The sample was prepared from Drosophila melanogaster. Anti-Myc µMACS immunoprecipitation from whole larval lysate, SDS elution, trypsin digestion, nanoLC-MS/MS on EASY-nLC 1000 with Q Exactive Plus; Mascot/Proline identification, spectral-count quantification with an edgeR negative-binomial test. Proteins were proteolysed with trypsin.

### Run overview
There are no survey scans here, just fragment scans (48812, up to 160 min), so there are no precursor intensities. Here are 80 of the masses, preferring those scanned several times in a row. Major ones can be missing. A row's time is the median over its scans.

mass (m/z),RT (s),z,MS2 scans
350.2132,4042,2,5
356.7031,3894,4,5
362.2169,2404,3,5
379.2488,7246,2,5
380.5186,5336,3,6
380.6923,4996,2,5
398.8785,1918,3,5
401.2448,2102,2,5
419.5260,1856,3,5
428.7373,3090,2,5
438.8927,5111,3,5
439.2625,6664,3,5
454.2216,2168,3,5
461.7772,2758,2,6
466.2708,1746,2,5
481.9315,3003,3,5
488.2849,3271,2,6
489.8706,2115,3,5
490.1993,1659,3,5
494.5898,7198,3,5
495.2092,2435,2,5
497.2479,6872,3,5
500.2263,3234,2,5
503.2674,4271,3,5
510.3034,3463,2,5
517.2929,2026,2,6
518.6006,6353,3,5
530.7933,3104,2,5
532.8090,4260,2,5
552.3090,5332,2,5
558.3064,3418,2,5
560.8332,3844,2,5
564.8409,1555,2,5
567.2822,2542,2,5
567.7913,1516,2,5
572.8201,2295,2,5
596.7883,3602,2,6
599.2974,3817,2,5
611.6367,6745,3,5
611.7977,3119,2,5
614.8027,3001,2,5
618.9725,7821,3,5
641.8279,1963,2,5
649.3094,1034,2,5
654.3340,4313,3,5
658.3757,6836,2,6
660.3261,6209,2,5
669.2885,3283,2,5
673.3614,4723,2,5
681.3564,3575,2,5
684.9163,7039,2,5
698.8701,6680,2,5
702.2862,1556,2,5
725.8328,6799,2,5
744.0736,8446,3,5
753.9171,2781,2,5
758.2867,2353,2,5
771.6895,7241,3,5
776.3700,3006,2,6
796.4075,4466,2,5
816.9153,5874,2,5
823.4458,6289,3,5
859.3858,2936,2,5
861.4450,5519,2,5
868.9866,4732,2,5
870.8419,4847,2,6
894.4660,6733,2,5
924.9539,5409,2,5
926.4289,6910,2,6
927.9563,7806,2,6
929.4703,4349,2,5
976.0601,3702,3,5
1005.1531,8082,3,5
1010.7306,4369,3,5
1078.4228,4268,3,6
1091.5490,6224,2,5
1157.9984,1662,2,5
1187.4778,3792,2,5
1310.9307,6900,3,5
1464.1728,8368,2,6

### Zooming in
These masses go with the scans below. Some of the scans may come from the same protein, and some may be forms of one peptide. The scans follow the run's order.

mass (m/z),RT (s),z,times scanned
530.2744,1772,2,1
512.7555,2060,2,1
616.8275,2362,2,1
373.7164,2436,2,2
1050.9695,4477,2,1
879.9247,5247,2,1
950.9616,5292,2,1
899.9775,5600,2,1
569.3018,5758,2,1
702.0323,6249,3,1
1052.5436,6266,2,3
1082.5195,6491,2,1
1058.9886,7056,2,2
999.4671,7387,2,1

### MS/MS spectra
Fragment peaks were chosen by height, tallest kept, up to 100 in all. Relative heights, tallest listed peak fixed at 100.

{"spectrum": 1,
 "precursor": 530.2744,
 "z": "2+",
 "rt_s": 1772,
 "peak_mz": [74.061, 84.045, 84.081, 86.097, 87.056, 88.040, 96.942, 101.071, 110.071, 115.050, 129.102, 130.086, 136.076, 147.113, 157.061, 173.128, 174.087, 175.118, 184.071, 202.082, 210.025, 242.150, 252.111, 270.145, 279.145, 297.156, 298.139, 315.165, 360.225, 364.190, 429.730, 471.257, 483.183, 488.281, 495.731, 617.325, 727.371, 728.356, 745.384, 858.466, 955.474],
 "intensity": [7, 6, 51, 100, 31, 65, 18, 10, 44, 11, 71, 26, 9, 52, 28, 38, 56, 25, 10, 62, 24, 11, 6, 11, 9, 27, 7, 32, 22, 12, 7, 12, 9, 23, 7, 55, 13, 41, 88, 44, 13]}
Top hit: NSLQEQNVK
Confidence: 99%
Could also be: none
Source protein: Uncharacterized protein, isoform B (CG9480, A0A0B4LH29)
Peak identities: 147.11: y1; 360.23: y3; 488.28: y4; 617.33: y5; 745.38: y6; 858.47: y7; 202.08: b2; 315.17: b3; 129.10: y1-H2O; 130.09: y1-NH3; 471.26: y4-NH3; 727.37: y6-H2O; 728.36: y6-NH3; 364.19: y6-H2O++; 184.07: b2-H2O; 297.16: b3-H2O; 298.14: b3-NH3; 87.06: a1; 174.09: a2; 242.15: int LQ; 84.05: Imm-E-H2O; 84.08: Imm-K-NH3; 86.10: Imm-L/I; 101.07: Imm-Q

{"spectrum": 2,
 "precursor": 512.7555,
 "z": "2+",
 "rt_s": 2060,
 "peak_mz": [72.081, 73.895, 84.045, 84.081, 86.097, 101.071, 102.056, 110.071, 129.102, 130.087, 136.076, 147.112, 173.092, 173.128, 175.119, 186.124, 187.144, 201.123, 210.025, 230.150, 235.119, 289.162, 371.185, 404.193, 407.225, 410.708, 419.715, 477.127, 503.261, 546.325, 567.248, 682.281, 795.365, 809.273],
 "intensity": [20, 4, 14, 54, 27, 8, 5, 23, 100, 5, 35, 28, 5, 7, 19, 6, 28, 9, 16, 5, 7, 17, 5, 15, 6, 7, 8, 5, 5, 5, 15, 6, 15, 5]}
Top hit: TKLDYN[Deamidated]GGR
Confidence: 98%
Could also be: none
Source protein: SD08104p (CG9302, Q960C0)
Peak identities: 175.12: y1; 289.16: y3; 404.19: y4; 567.25: y5; 682.28: y6; 795.37: y7; 230.15: b2; 84.08: Imm-K-NH3; 86.10: Imm-L/I; 136.08: Imm-Y

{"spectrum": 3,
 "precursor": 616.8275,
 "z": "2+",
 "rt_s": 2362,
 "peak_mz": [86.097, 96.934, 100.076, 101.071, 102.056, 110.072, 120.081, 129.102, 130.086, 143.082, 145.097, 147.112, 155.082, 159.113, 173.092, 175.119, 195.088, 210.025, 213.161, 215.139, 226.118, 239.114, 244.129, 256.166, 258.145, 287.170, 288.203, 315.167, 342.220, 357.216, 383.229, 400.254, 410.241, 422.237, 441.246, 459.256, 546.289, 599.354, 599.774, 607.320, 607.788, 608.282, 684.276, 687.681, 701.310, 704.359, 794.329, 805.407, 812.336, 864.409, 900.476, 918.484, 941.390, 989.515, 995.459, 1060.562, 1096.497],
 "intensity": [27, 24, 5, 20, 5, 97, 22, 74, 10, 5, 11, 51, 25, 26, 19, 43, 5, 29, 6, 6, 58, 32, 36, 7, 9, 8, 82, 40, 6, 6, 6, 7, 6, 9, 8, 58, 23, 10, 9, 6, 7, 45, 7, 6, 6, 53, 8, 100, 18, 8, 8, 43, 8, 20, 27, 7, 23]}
Top hit: ATAALTSASPSQK
Confidence: 99%
Could also be: none
Source protein: UpSET, isoform A (upSET, Q9VUB5)
Peak identities: 147.11: y1; 459.26: y4; 546.29: y5; 704.36: y7; 805.41: y8; 918.48: y9; 989.52: y10; 1060.56: y11; 173.09: b2; 244.13: b3; 315.17: b4; 129.10: y1-H2O; 130.09: y1-NH3; 258.15: y2-NH3; 441.25: y4-H2O; 900.48: y9-H2O; 155.08: b2-H2O; 226.12: b3-H2O; 410.24: b5-H2O; 145.10: a2; 287.17: a4; 143.08: int AA; 215.14: int LT; 256.17: int AAL; 357.22: int TAAL; 86.10: Imm-L/I; 101.07: Imm-Q
Likely also present: HTMGEQQFQK [z=2] - 239.11: b2; 422.24: y3; 684.28: b6; 812.34: b7; 995.46: y8

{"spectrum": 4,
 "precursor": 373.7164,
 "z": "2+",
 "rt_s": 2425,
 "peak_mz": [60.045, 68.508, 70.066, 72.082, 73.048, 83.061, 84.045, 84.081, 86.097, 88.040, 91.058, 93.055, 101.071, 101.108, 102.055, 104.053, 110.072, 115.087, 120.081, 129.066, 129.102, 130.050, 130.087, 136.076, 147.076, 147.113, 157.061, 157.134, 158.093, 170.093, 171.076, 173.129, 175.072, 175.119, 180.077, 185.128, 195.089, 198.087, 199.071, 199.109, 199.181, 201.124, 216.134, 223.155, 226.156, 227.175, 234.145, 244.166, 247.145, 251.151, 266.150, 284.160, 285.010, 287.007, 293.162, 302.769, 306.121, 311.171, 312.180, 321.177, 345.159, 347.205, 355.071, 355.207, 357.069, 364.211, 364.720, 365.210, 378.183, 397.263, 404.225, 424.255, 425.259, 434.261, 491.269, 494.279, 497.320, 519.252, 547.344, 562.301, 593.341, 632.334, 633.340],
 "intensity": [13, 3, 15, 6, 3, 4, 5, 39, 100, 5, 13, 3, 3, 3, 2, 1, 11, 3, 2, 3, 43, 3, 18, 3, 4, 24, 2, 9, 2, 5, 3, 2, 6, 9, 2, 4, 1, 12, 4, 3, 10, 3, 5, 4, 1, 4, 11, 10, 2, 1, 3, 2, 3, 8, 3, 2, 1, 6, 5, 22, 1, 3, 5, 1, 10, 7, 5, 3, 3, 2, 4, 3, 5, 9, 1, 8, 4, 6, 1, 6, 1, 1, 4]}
Top hit: LAALC[Carbamidomethyl]AK
Confidence: 98%
Could also be: none
Source protein: SD08104p (CG9302, Q960C0)
Peak identities: 147.11: y1; 378.18: y3; 491.27: y4; 562.30: y5; 633.34: y6; 185.13: b2; 129.10: y1-H2O; 130.09: y1-NH3; 201.12: y2-NH3; 157.13: a2; 345.16: int ALC[Carbamidomethyl]; 84.08: Imm-K-NH3; 86.10: Imm-L/I; 101.11: Imm-K

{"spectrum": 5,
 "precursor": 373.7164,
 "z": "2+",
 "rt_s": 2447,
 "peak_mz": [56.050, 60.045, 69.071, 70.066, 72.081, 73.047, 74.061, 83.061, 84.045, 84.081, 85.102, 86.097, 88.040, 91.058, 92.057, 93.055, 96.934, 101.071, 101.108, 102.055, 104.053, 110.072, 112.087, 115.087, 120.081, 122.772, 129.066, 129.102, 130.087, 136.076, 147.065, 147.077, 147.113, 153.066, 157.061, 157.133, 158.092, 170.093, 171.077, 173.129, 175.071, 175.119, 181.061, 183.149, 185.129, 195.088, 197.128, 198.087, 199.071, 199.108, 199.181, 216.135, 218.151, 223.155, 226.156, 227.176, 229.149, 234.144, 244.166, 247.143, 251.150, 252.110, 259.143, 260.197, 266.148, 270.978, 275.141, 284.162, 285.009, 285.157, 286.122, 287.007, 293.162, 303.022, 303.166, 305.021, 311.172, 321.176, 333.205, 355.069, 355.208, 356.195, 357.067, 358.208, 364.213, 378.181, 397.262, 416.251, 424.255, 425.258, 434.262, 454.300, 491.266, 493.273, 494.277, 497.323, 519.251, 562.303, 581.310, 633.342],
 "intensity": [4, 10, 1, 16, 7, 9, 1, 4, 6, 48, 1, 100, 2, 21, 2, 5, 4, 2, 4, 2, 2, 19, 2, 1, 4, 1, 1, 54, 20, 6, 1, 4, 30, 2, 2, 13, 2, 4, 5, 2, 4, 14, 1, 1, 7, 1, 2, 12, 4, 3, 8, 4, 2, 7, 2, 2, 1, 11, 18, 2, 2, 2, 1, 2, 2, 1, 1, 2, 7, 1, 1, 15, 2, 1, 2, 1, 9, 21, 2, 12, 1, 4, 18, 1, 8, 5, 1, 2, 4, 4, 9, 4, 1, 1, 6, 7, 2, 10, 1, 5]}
Same precursor as scan 4 and at about the same time. Recurring here: scan 4's b2, y1, y3, y4, y5 and y6.
Top hit: LAALC[Carbamidomethyl]AK
Confidence: 99%
Could also be: none
Source protein: SD08104p (CG9302, Q960C0)
Peak identities: 147.11: y1; 218.15: y2; 378.18: y3; 491.27: y4; 562.30: y5; 633.34: y6; 185.13: b2; 129.10: y1-H2O; 130.09: y1-NH3; 157.13: a2; 84.08: Imm-K-NH3; 86.10: Imm-L/I; 101.11: Imm-K

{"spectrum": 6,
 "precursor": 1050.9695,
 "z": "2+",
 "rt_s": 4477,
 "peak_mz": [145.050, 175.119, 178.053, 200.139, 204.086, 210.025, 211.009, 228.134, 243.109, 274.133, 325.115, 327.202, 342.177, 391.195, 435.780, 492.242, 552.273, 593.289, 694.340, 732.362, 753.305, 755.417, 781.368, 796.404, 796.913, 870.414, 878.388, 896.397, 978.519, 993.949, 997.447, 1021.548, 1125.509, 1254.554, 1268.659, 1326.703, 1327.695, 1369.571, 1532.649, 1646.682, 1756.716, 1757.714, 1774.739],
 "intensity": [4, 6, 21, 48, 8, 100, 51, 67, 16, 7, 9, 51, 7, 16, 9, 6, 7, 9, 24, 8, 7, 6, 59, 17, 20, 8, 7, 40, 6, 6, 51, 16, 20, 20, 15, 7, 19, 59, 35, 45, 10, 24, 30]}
Top hit: NLVQNYDEQTN[Deamidated]STTTSER
Confidence: 99%
Could also be: none
Source protein: Uncharacterized protein, isoform B (CG9480, A0A0B4LH29)
Peak identities: 175.12: y1; 391.20: y3; 492.24: y4; 593.29: y5; 694.34: y6; 781.37: y7; 896.40: y8; 997.45: y9; 1125.51: y10; 1254.55: y11; 1369.57: y12; 1532.65: y13; 1646.68: y14; 1774.74: y15; 993.95: y17++; 228.13: b2; 327.20: b3; 732.36: b6; 878.39: y8-H2O; 1756.72: y15-H2O; 1757.71: y15-NH3; 552.27: b5-NH3; 200.14: a2; 243.11: int QN; 342.18: int VQN

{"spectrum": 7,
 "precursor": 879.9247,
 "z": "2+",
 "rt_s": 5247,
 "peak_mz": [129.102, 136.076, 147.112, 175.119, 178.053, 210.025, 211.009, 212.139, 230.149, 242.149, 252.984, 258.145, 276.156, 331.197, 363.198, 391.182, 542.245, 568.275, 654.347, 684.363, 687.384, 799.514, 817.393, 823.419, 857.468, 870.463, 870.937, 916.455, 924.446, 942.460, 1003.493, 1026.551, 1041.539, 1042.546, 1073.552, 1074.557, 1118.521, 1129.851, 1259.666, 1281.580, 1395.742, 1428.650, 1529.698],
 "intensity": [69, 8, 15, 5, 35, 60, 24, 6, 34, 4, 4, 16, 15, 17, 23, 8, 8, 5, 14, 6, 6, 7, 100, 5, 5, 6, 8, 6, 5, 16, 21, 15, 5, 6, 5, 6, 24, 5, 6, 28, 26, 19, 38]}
Top hit: TKTFYDSVPTEVDEK
Confidence: 99%
Could also be: none
Source protein: Uncharacterized protein, isoform B (CG9480, A0A0B4LH29)
Peak identities: 147.11: y1; 276.16: y2; 391.18: y3; 817.39: y7; 916.46: y8; 1003.49: y9; 1118.52: y10; 1281.58: y11; 1428.65: y12; 1529.70: y13; 230.15: b2; 331.20: b3; 942.46: b8; 129.10: y1-H2O; 258.15: y2-H2O; 212.14: b2-H2O; 924.45: b8-H2O; 542.25: int PTEVD; 136.08: Imm-Y

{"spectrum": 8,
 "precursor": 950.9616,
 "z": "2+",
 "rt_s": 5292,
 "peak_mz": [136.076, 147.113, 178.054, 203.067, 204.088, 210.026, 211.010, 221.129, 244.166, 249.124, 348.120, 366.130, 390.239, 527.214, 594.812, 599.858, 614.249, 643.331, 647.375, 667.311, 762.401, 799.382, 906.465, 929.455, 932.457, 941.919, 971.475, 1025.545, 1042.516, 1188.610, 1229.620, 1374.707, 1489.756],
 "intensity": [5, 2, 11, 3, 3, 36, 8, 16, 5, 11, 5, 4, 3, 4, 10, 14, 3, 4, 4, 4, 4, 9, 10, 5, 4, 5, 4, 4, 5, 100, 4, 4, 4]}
Top hit: TFYDSVPTEVDEKTAAK
Confidence: 99%
Could also be: none
Source protein: Uncharacterized protein, isoform B (CG9480, A0A0B4LH29)
Peak identities: 147.11: y1; 390.24: y4; 647.38: y6; 762.40: y7; 1188.61: y11; 594.81: y11++; 1374.71: y13; 1489.76: y14; 249.12: b2; 527.21: b4; 614.25: b5; 221.13: a2; 203.07: int DS; 348.12: int YDS-H2O; 366.13: int YDS; 136.08: Imm-Y

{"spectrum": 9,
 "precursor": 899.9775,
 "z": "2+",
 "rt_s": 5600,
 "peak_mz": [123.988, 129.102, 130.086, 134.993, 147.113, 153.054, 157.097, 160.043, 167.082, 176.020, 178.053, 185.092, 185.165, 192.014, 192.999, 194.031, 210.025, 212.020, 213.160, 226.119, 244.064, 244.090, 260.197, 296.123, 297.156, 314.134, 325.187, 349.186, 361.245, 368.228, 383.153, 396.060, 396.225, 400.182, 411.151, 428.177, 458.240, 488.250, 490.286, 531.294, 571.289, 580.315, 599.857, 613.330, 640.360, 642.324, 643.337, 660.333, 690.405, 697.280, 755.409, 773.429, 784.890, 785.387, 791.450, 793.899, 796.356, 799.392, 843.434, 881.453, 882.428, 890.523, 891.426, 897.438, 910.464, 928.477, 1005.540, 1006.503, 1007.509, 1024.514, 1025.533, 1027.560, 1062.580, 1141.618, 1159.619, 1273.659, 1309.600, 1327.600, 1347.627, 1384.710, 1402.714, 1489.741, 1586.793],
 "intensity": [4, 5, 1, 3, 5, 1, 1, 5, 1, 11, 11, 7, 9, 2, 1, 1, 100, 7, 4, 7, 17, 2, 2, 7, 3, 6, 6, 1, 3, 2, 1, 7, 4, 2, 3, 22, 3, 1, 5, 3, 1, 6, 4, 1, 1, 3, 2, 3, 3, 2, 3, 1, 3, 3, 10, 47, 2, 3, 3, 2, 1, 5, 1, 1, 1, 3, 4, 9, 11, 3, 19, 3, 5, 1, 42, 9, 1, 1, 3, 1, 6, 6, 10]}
Top hit: IVPSENPGDVTTVETIK
Confidence: 99%
Could also be: none
Source protein: Uncharacterized protein, isoform B (CG9480, A0A0B4LH29)
Peak identities: 147.11: y1; 260.20: y2; 361.25: y3; 490.29: y4; 690.41: y6; 791.45: y7; 890.52: y8; 1005.54: y9; 1062.58: y10; 1159.62: y11; 580.32: y11++; 1273.66: y12; 1402.71: y13; 1489.74: y14; 1586.79: y15; 793.90: y15++; 843.43: y16++; 213.16: b2; 129.10: y1-H2O; 130.09: y1-NH3; 1141.62: y11-H2O; 1384.71: y13-H2O; 784.89: y15-H2O++; 785.39: y15-NH3++; 891.43: b9-H2O; 185.17: a2; 296.12: int PSE-H2O; 314.13: int PSE; 428.18: int PSEN

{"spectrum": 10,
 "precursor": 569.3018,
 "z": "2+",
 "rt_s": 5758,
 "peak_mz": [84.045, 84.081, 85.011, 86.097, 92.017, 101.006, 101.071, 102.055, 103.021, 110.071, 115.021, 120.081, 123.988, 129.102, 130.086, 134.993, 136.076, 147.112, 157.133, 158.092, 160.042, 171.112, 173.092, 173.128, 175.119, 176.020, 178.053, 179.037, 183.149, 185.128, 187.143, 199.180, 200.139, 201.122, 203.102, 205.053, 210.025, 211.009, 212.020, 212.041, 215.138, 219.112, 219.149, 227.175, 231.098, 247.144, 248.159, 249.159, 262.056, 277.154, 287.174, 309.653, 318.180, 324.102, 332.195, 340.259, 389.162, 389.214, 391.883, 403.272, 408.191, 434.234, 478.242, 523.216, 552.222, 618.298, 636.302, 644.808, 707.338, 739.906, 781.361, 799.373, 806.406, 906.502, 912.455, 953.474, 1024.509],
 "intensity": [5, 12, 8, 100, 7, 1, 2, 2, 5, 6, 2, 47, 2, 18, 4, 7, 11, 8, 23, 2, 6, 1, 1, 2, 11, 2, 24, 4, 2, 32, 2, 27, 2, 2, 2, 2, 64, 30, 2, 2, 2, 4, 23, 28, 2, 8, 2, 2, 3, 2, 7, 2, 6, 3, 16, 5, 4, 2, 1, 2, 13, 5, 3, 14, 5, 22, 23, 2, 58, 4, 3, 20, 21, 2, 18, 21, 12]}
Top hit: IAFVAIDC[Carbamidomethyl]TK
Confidence: 99%
Could also be: none
Source protein: SD08104p (CG9302, Q960C0)
Peak identities: 147.11: y1; 248.16: y2; 408.19: y3; 523.22: y4; 636.30: y5; 707.34: y6; 806.41: y7; 953.47: y8; 1024.51: y9; 185.13: b2; 332.20: b3; 129.10: y1-H2O; 130.09: y1-NH3; 157.13: a2; 171.11: int VA; 219.11: int AF; 219.15: int FV-CO; 247.14: int FV; 318.18: int AFV; 389.21: int AFVA; 84.08: Imm-K-NH3; 86.10: Imm-L/I; 120.08: Imm-F

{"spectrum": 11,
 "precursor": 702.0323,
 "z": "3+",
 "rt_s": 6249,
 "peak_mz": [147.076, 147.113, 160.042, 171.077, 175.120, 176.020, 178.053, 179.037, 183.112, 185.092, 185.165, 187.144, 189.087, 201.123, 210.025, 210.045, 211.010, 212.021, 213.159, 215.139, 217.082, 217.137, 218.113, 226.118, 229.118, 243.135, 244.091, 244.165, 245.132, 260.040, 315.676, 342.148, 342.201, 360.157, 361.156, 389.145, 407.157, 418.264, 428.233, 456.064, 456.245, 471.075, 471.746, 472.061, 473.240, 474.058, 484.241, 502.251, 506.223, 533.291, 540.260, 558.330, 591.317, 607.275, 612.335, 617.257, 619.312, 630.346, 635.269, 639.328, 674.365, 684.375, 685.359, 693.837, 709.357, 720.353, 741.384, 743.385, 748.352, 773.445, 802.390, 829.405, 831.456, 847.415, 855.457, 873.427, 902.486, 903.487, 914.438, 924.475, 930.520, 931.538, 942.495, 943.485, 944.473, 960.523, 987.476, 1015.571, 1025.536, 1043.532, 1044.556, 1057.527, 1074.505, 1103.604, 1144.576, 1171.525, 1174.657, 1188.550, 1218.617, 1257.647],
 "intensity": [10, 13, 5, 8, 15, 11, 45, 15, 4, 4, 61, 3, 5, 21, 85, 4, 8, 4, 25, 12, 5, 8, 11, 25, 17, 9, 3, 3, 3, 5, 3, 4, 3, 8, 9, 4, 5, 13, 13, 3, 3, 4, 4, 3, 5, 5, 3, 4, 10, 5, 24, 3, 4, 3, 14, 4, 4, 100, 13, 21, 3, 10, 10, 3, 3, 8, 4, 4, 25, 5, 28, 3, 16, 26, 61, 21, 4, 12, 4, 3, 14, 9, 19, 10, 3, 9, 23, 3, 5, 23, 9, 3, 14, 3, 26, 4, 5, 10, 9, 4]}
Top hit: VIEGGYEVITTSPQPN[Deamidated]GTIK
Confidence: 99%
Could also be: none
Source protein: Uncharacterized protein, isoform B (CG9480, A0A0B4LH29)
Peak identities: 147.11: y1; 418.26: y4; 533.29: y5; 630.35: y6; 315.68: y6++; 855.46: y8; 428.23: y8++; 942.50: y9; 471.75: y9++; 1043.53: y10; 1144.58: y11; 1257.65: y12; 743.39: y14++; 213.16: b2; 342.20: b3; 456.25: b5; 619.31: b6; 748.35: b7; 847.42: b8; 201.12: y4-NH3++; 612.34: y6-H2O; 741.38: y7-NH3; 924.48: y9-H2O; 1025.54: y10-H2O; 873.43: y17-NH3++; 829.41: b8-H2O; 185.17: a2; 720.35: a7; 171.08: int TS-H2O; 185.09: int SP; 187.14: int IT-CO; 189.09: int TS; 215.14: int IT; 226.12: int PQ; 229.12: int EV; 243.14: int IE; 244.09: int EGG; 407.16: int EGGY; 484.24: int PN[Deamidated]GTI

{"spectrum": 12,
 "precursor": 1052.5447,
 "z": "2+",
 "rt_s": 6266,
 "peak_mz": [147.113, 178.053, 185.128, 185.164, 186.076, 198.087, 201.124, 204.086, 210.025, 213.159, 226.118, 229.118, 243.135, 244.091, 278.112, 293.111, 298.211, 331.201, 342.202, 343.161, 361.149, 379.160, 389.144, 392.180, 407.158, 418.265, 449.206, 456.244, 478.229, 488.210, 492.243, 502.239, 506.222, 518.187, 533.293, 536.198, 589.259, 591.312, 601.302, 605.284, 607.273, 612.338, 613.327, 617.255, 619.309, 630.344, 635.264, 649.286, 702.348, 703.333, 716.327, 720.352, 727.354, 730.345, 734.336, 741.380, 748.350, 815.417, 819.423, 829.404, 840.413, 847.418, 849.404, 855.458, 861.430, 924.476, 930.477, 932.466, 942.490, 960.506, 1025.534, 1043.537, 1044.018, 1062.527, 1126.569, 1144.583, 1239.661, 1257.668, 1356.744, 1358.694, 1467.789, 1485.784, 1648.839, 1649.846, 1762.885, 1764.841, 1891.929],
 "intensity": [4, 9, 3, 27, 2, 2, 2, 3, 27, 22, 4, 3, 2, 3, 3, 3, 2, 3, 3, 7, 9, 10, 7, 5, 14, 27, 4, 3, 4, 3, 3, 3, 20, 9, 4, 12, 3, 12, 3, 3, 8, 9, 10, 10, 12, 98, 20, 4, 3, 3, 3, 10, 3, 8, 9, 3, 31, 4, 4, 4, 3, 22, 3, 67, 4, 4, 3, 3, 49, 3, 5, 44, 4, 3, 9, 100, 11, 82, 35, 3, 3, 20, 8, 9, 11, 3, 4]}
Same neutral mass as scan 11, in a different charge state and at about the same time. Shared peaks include scan 11's y4, y5, y6, y8, y9, y10, y11 and y12.
Top hit: VIEGGYEVITTSPQPN[Deamidated]GTIK
Confidence: 99%
Could also be: none
Source protein: Uncharacterized protein, isoform B (CG9480, A0A0B4LH29)
Peak identities: 147.11: y1; 418.27: y4; 533.29: y5; 630.34: y6; 855.46: y8; 942.49: y9; 1043.54: y10; 1144.58: y11; 1257.67: y12; 1356.74: y13; 1485.78: y14; 1648.84: y15; 1762.89: y17; 1891.93: y18; 213.16: b2; 342.20: b3; 456.24: b5; 619.31: b6; 748.35: b7; 847.42: b8; 960.51: b9; 612.34: y6-H2O; 741.38: y7-NH3; 924.48: y9-H2O; 1025.53: y10-H2O; 1126.57: y11-H2O; 1239.66: y12-H2O; 601.30: b6-H2O; 730.35: b7-H2O; 829.40: b8-H2O; 185.16: a2; 591.31: a6; 720.35: a7; 819.42: a8; 201.12: int EV-CO; 226.12: int PQ; 229.12: int EV; 243.14: int IE; 244.09: int EGG; 278.11: int GGY; 293.11: int YE; 392.18: int YEV; 407.16: int EGGY; 449.21: int GYEV; 1649.85: y15 isotope

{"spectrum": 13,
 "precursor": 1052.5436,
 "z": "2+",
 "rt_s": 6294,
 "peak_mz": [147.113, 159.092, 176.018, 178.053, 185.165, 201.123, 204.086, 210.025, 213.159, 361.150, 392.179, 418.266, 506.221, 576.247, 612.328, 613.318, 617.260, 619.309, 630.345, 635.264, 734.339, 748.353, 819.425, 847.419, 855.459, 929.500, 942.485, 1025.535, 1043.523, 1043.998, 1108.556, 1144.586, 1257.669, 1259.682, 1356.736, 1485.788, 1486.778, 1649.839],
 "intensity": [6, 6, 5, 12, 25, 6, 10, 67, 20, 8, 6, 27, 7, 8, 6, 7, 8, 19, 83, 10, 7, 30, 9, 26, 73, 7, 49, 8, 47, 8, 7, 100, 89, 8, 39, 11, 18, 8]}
Same precursor as scan 12 and at about the same time. The peaks in common include that scan's y4, y6, y8, y9, y11, y12, y13 and y14.
Top hit: VIEGGYEVITTSPQPN[Deamidated]GTIK
Confidence: 95%
Could also be: none
Source protein: Uncharacterized protein, isoform B (CG9480, A0A0B4LH29)
Peak identities: 147.11: y1; 418.27: y4; 630.35: y6; 855.46: y8; 942.49: y9; 1144.59: y11; 1257.67: y12; 1356.74: y13; 1485.79: y14; 213.16: b2; 619.31: b6; 748.35: b7; 847.42: b8; 612.33: y6-H2O; 613.32: y6-NH3; 1025.54: y10-H2O; 185.17: a2; 819.43: a8; 392.18: int YEV

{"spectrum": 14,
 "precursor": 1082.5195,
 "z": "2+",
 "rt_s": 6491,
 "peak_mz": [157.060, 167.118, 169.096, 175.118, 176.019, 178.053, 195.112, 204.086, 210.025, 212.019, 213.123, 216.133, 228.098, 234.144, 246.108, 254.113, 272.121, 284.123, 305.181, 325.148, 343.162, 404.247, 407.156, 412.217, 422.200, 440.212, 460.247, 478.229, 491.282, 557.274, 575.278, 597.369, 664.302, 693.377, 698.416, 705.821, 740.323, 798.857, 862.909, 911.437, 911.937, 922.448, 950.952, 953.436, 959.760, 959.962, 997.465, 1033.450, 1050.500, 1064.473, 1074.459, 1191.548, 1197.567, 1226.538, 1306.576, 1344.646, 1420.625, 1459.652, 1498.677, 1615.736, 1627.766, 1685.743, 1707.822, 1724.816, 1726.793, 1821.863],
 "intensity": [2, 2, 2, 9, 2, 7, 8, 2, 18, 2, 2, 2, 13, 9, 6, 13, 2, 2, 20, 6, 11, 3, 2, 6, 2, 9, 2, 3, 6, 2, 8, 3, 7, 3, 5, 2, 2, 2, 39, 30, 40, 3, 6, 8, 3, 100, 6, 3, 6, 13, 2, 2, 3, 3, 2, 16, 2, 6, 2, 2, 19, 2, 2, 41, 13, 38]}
Top hit: SSAPPPPADFFQNDTTSVASK
Confidence: 90%
Could also be: none
Source protein: Uncharacterized protein, isoform B (CG9480, A0A0B4LH29)
Peak identities: 234.14: y2; 305.18: y3; 404.25: y4; 491.28: y5; 693.38: y7; 922.45: y9; 1050.50: y10; 1197.57: y11; 1344.65: y12; 1459.65: y13; 1627.77: y15; 1724.82: y16; 862.91: y16++; 1821.86: y17; 911.44: y17++; 959.96: y18++; 246.11: b3; 343.16: b4; 440.21: b5; 216.13: y2-H2O; 664.30: y12-NH3++; 950.95: y18-H2O++; 157.06: b2-H2O; 228.10: b3-H2O; 325.15: b4-H2O; 422.20: b5-H2O; 412.22: a5; 167.12: int PP-CO; 169.10: int AP; 195.11: int PP; 284.12: int PAD; 478.23: int PPPAD; 575.28: int PPPPAD; 911.94: y17++ isotope

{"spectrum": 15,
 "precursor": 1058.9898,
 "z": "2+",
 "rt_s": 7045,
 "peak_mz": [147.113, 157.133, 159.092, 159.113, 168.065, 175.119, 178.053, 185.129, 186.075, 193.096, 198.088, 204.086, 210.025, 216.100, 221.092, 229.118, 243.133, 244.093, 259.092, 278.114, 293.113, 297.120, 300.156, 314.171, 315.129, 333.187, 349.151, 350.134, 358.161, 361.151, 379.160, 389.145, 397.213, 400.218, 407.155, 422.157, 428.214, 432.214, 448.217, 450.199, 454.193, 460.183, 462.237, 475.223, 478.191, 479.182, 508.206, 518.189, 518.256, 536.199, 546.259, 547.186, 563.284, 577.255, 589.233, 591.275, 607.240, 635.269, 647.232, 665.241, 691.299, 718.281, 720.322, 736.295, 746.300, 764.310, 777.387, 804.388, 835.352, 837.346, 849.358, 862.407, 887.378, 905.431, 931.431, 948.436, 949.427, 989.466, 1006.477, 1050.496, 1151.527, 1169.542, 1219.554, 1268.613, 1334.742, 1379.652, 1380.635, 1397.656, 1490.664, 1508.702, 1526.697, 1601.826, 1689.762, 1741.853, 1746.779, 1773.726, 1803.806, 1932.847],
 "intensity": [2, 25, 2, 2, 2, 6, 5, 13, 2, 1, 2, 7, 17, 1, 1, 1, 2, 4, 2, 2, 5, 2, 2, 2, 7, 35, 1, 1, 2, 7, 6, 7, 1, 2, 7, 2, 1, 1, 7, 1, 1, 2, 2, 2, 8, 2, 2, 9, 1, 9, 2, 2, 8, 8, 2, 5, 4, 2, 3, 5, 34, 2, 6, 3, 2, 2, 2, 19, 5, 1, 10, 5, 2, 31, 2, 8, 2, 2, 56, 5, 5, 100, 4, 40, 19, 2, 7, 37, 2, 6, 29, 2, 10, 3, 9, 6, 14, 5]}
Top hit: AIEGGYEEVYTTINEDGTR
Confidence: 99%
Could also be: none
Source protein: Uncharacterized protein, isoform B (CG9480, A0A0B4LH29)
Peak identities: 175.12: y1; 333.19: y3; 448.22: y4; 577.26: y5; 691.30: y6; 804.39: y7; 905.43: y8; 1006.48: y9; 1169.54: y10; 1268.61: y11; 1397.66: y12; 1526.70: y13; 1689.76: y14; 1746.78: y15; 1803.81: y16; 1932.85: y17; 185.13: b2; 314.17: b3; 428.21: b5; 591.28: b6; 720.32: b7; 849.36: b8; 948.44: b9; 989.47: y9-NH3; 1151.53: y10-H2O; 1379.65: y12-H2O; 1380.64: y12-NH3; 1508.70: y13-H2O; 157.13: a2; 400.22: a5; 563.28: a6; 193.10: int GY-CO; 216.10: int NE-CO; 221.09: int GY; 229.12: int EV; 243.13: int IE; 244.09: int NE; 259.09: int EE; 278.11: int GGY; 293.11: int YE; 300.16: int IEG; 350.13: int GYE; 358.16: int EEV; 407.16: int EGGY; 422.16: int YEE

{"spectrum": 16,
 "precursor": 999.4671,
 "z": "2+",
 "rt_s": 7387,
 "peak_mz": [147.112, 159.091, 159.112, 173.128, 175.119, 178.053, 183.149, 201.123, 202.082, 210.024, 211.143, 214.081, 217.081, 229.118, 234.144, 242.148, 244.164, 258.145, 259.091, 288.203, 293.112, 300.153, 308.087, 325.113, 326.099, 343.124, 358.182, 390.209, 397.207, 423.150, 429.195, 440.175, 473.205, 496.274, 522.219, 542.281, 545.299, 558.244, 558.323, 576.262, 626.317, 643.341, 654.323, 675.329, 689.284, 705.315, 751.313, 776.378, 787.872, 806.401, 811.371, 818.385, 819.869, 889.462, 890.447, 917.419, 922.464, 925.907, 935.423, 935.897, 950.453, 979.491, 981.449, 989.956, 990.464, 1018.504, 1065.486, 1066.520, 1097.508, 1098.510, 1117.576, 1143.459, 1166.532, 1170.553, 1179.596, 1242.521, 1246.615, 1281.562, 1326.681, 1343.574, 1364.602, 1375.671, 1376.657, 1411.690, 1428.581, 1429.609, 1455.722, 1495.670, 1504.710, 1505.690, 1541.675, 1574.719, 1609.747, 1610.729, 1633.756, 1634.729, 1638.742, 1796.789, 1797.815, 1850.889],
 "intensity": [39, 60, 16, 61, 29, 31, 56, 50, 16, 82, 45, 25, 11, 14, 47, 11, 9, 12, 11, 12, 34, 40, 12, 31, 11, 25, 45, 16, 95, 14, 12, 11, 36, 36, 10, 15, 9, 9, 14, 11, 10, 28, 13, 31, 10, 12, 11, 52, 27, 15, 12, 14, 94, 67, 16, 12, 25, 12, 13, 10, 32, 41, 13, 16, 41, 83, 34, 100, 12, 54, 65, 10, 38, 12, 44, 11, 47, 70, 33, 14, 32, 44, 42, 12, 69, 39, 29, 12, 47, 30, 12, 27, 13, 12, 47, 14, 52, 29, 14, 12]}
Top hit: TVYEEEEVELTEEEIR with an M+1 precursor
Confidence: 99%
Could also be: none
Source protein: Uncharacterized protein, isoform B (CG9480, A0A0B4LH29)
Peak identities: 175.12: y1; 288.20: y2; 675.33: y5; 776.38: y6; 889.46: y7; 1018.50: y8; 1117.58: y9; 1246.62: y10; 1504.71: y12; 1633.76: y13; 201.12: b2; 751.31: b6; 173.13: a2; 989.96: prec-H2O++; 990.46: prec-H2O++ isotope

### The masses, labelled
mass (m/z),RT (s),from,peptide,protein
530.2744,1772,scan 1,NSLQEQNVK,"Uncharacterized protein, isoform B (A0A0B4LH29)"
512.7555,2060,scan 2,TKLDYN[Deamidated]GGR,SD08104p (Q960C0)
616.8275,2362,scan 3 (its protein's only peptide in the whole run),ATAALTSASPSQK,upSET (rests on one peptide)
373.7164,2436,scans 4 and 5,LAALC[Carbamidomethyl]AK,SD08104p (Q960C0)
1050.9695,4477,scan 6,NLVQNYDEQTN[Deamidated]STTTSER,"Uncharacterized protein, isoform B (A0A0B4LH29)"
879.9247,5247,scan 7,TKTFYDSVPTEVDEK,"Uncharacterized protein, isoform B (A0A0B4LH29)"
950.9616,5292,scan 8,TFYDSVPTEVDEKTAAK,"Uncharacterized protein, isoform B (A0A0B4LH29)"
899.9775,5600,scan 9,IVPSENPGDVTTVETIK,"Uncharacterized protein, isoform B (A0A0B4LH29)"
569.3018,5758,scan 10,IAFVAIDC[Carbamidomethyl]TK,SD08104p (Q960C0)
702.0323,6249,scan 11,VIEGGYEVITTSPQPN[Deamidated]GTIK,"Uncharacterized protein, isoform B (A0A0B4LH29)"
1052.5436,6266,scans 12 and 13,VIEGGYEVITTSPQPN[Deamidated]GTIK,"Uncharacterized protein, isoform B (A0A0B4LH29)"
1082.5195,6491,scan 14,SSAPPPPADFFQNDTTSVASK,"Uncharacterized protein, isoform B (A0A0B4LH29)"
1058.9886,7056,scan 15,AIEGGYEEVYTTINEDGTR,"Uncharacterized protein, isoform B (A0A0B4LH29)"
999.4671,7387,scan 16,TVYEEEEVELTEEEIR with an M+1 precursor,"Uncharacterized protein, isoform B (A0A0B4LH29)"

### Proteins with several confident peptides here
- Scans 1, 6, 7, 8, 9, 11, 12, 13, 14, 15 and 16: 9 peptides of Uncharacterized protein, isoform B (CG9480, A0A0B4LH29). These scans cover residues 33-52, 99-117, 121-139, 172-189, 209-217, 238-258, 283-298 and 328-344 of its 440 residues.
- Scans 2, 4, 5 and 10: 3 peptides of SD08104p (CG9302, Q960C0). These scans cover residues 448-464 and 481-489 of its 510 residues.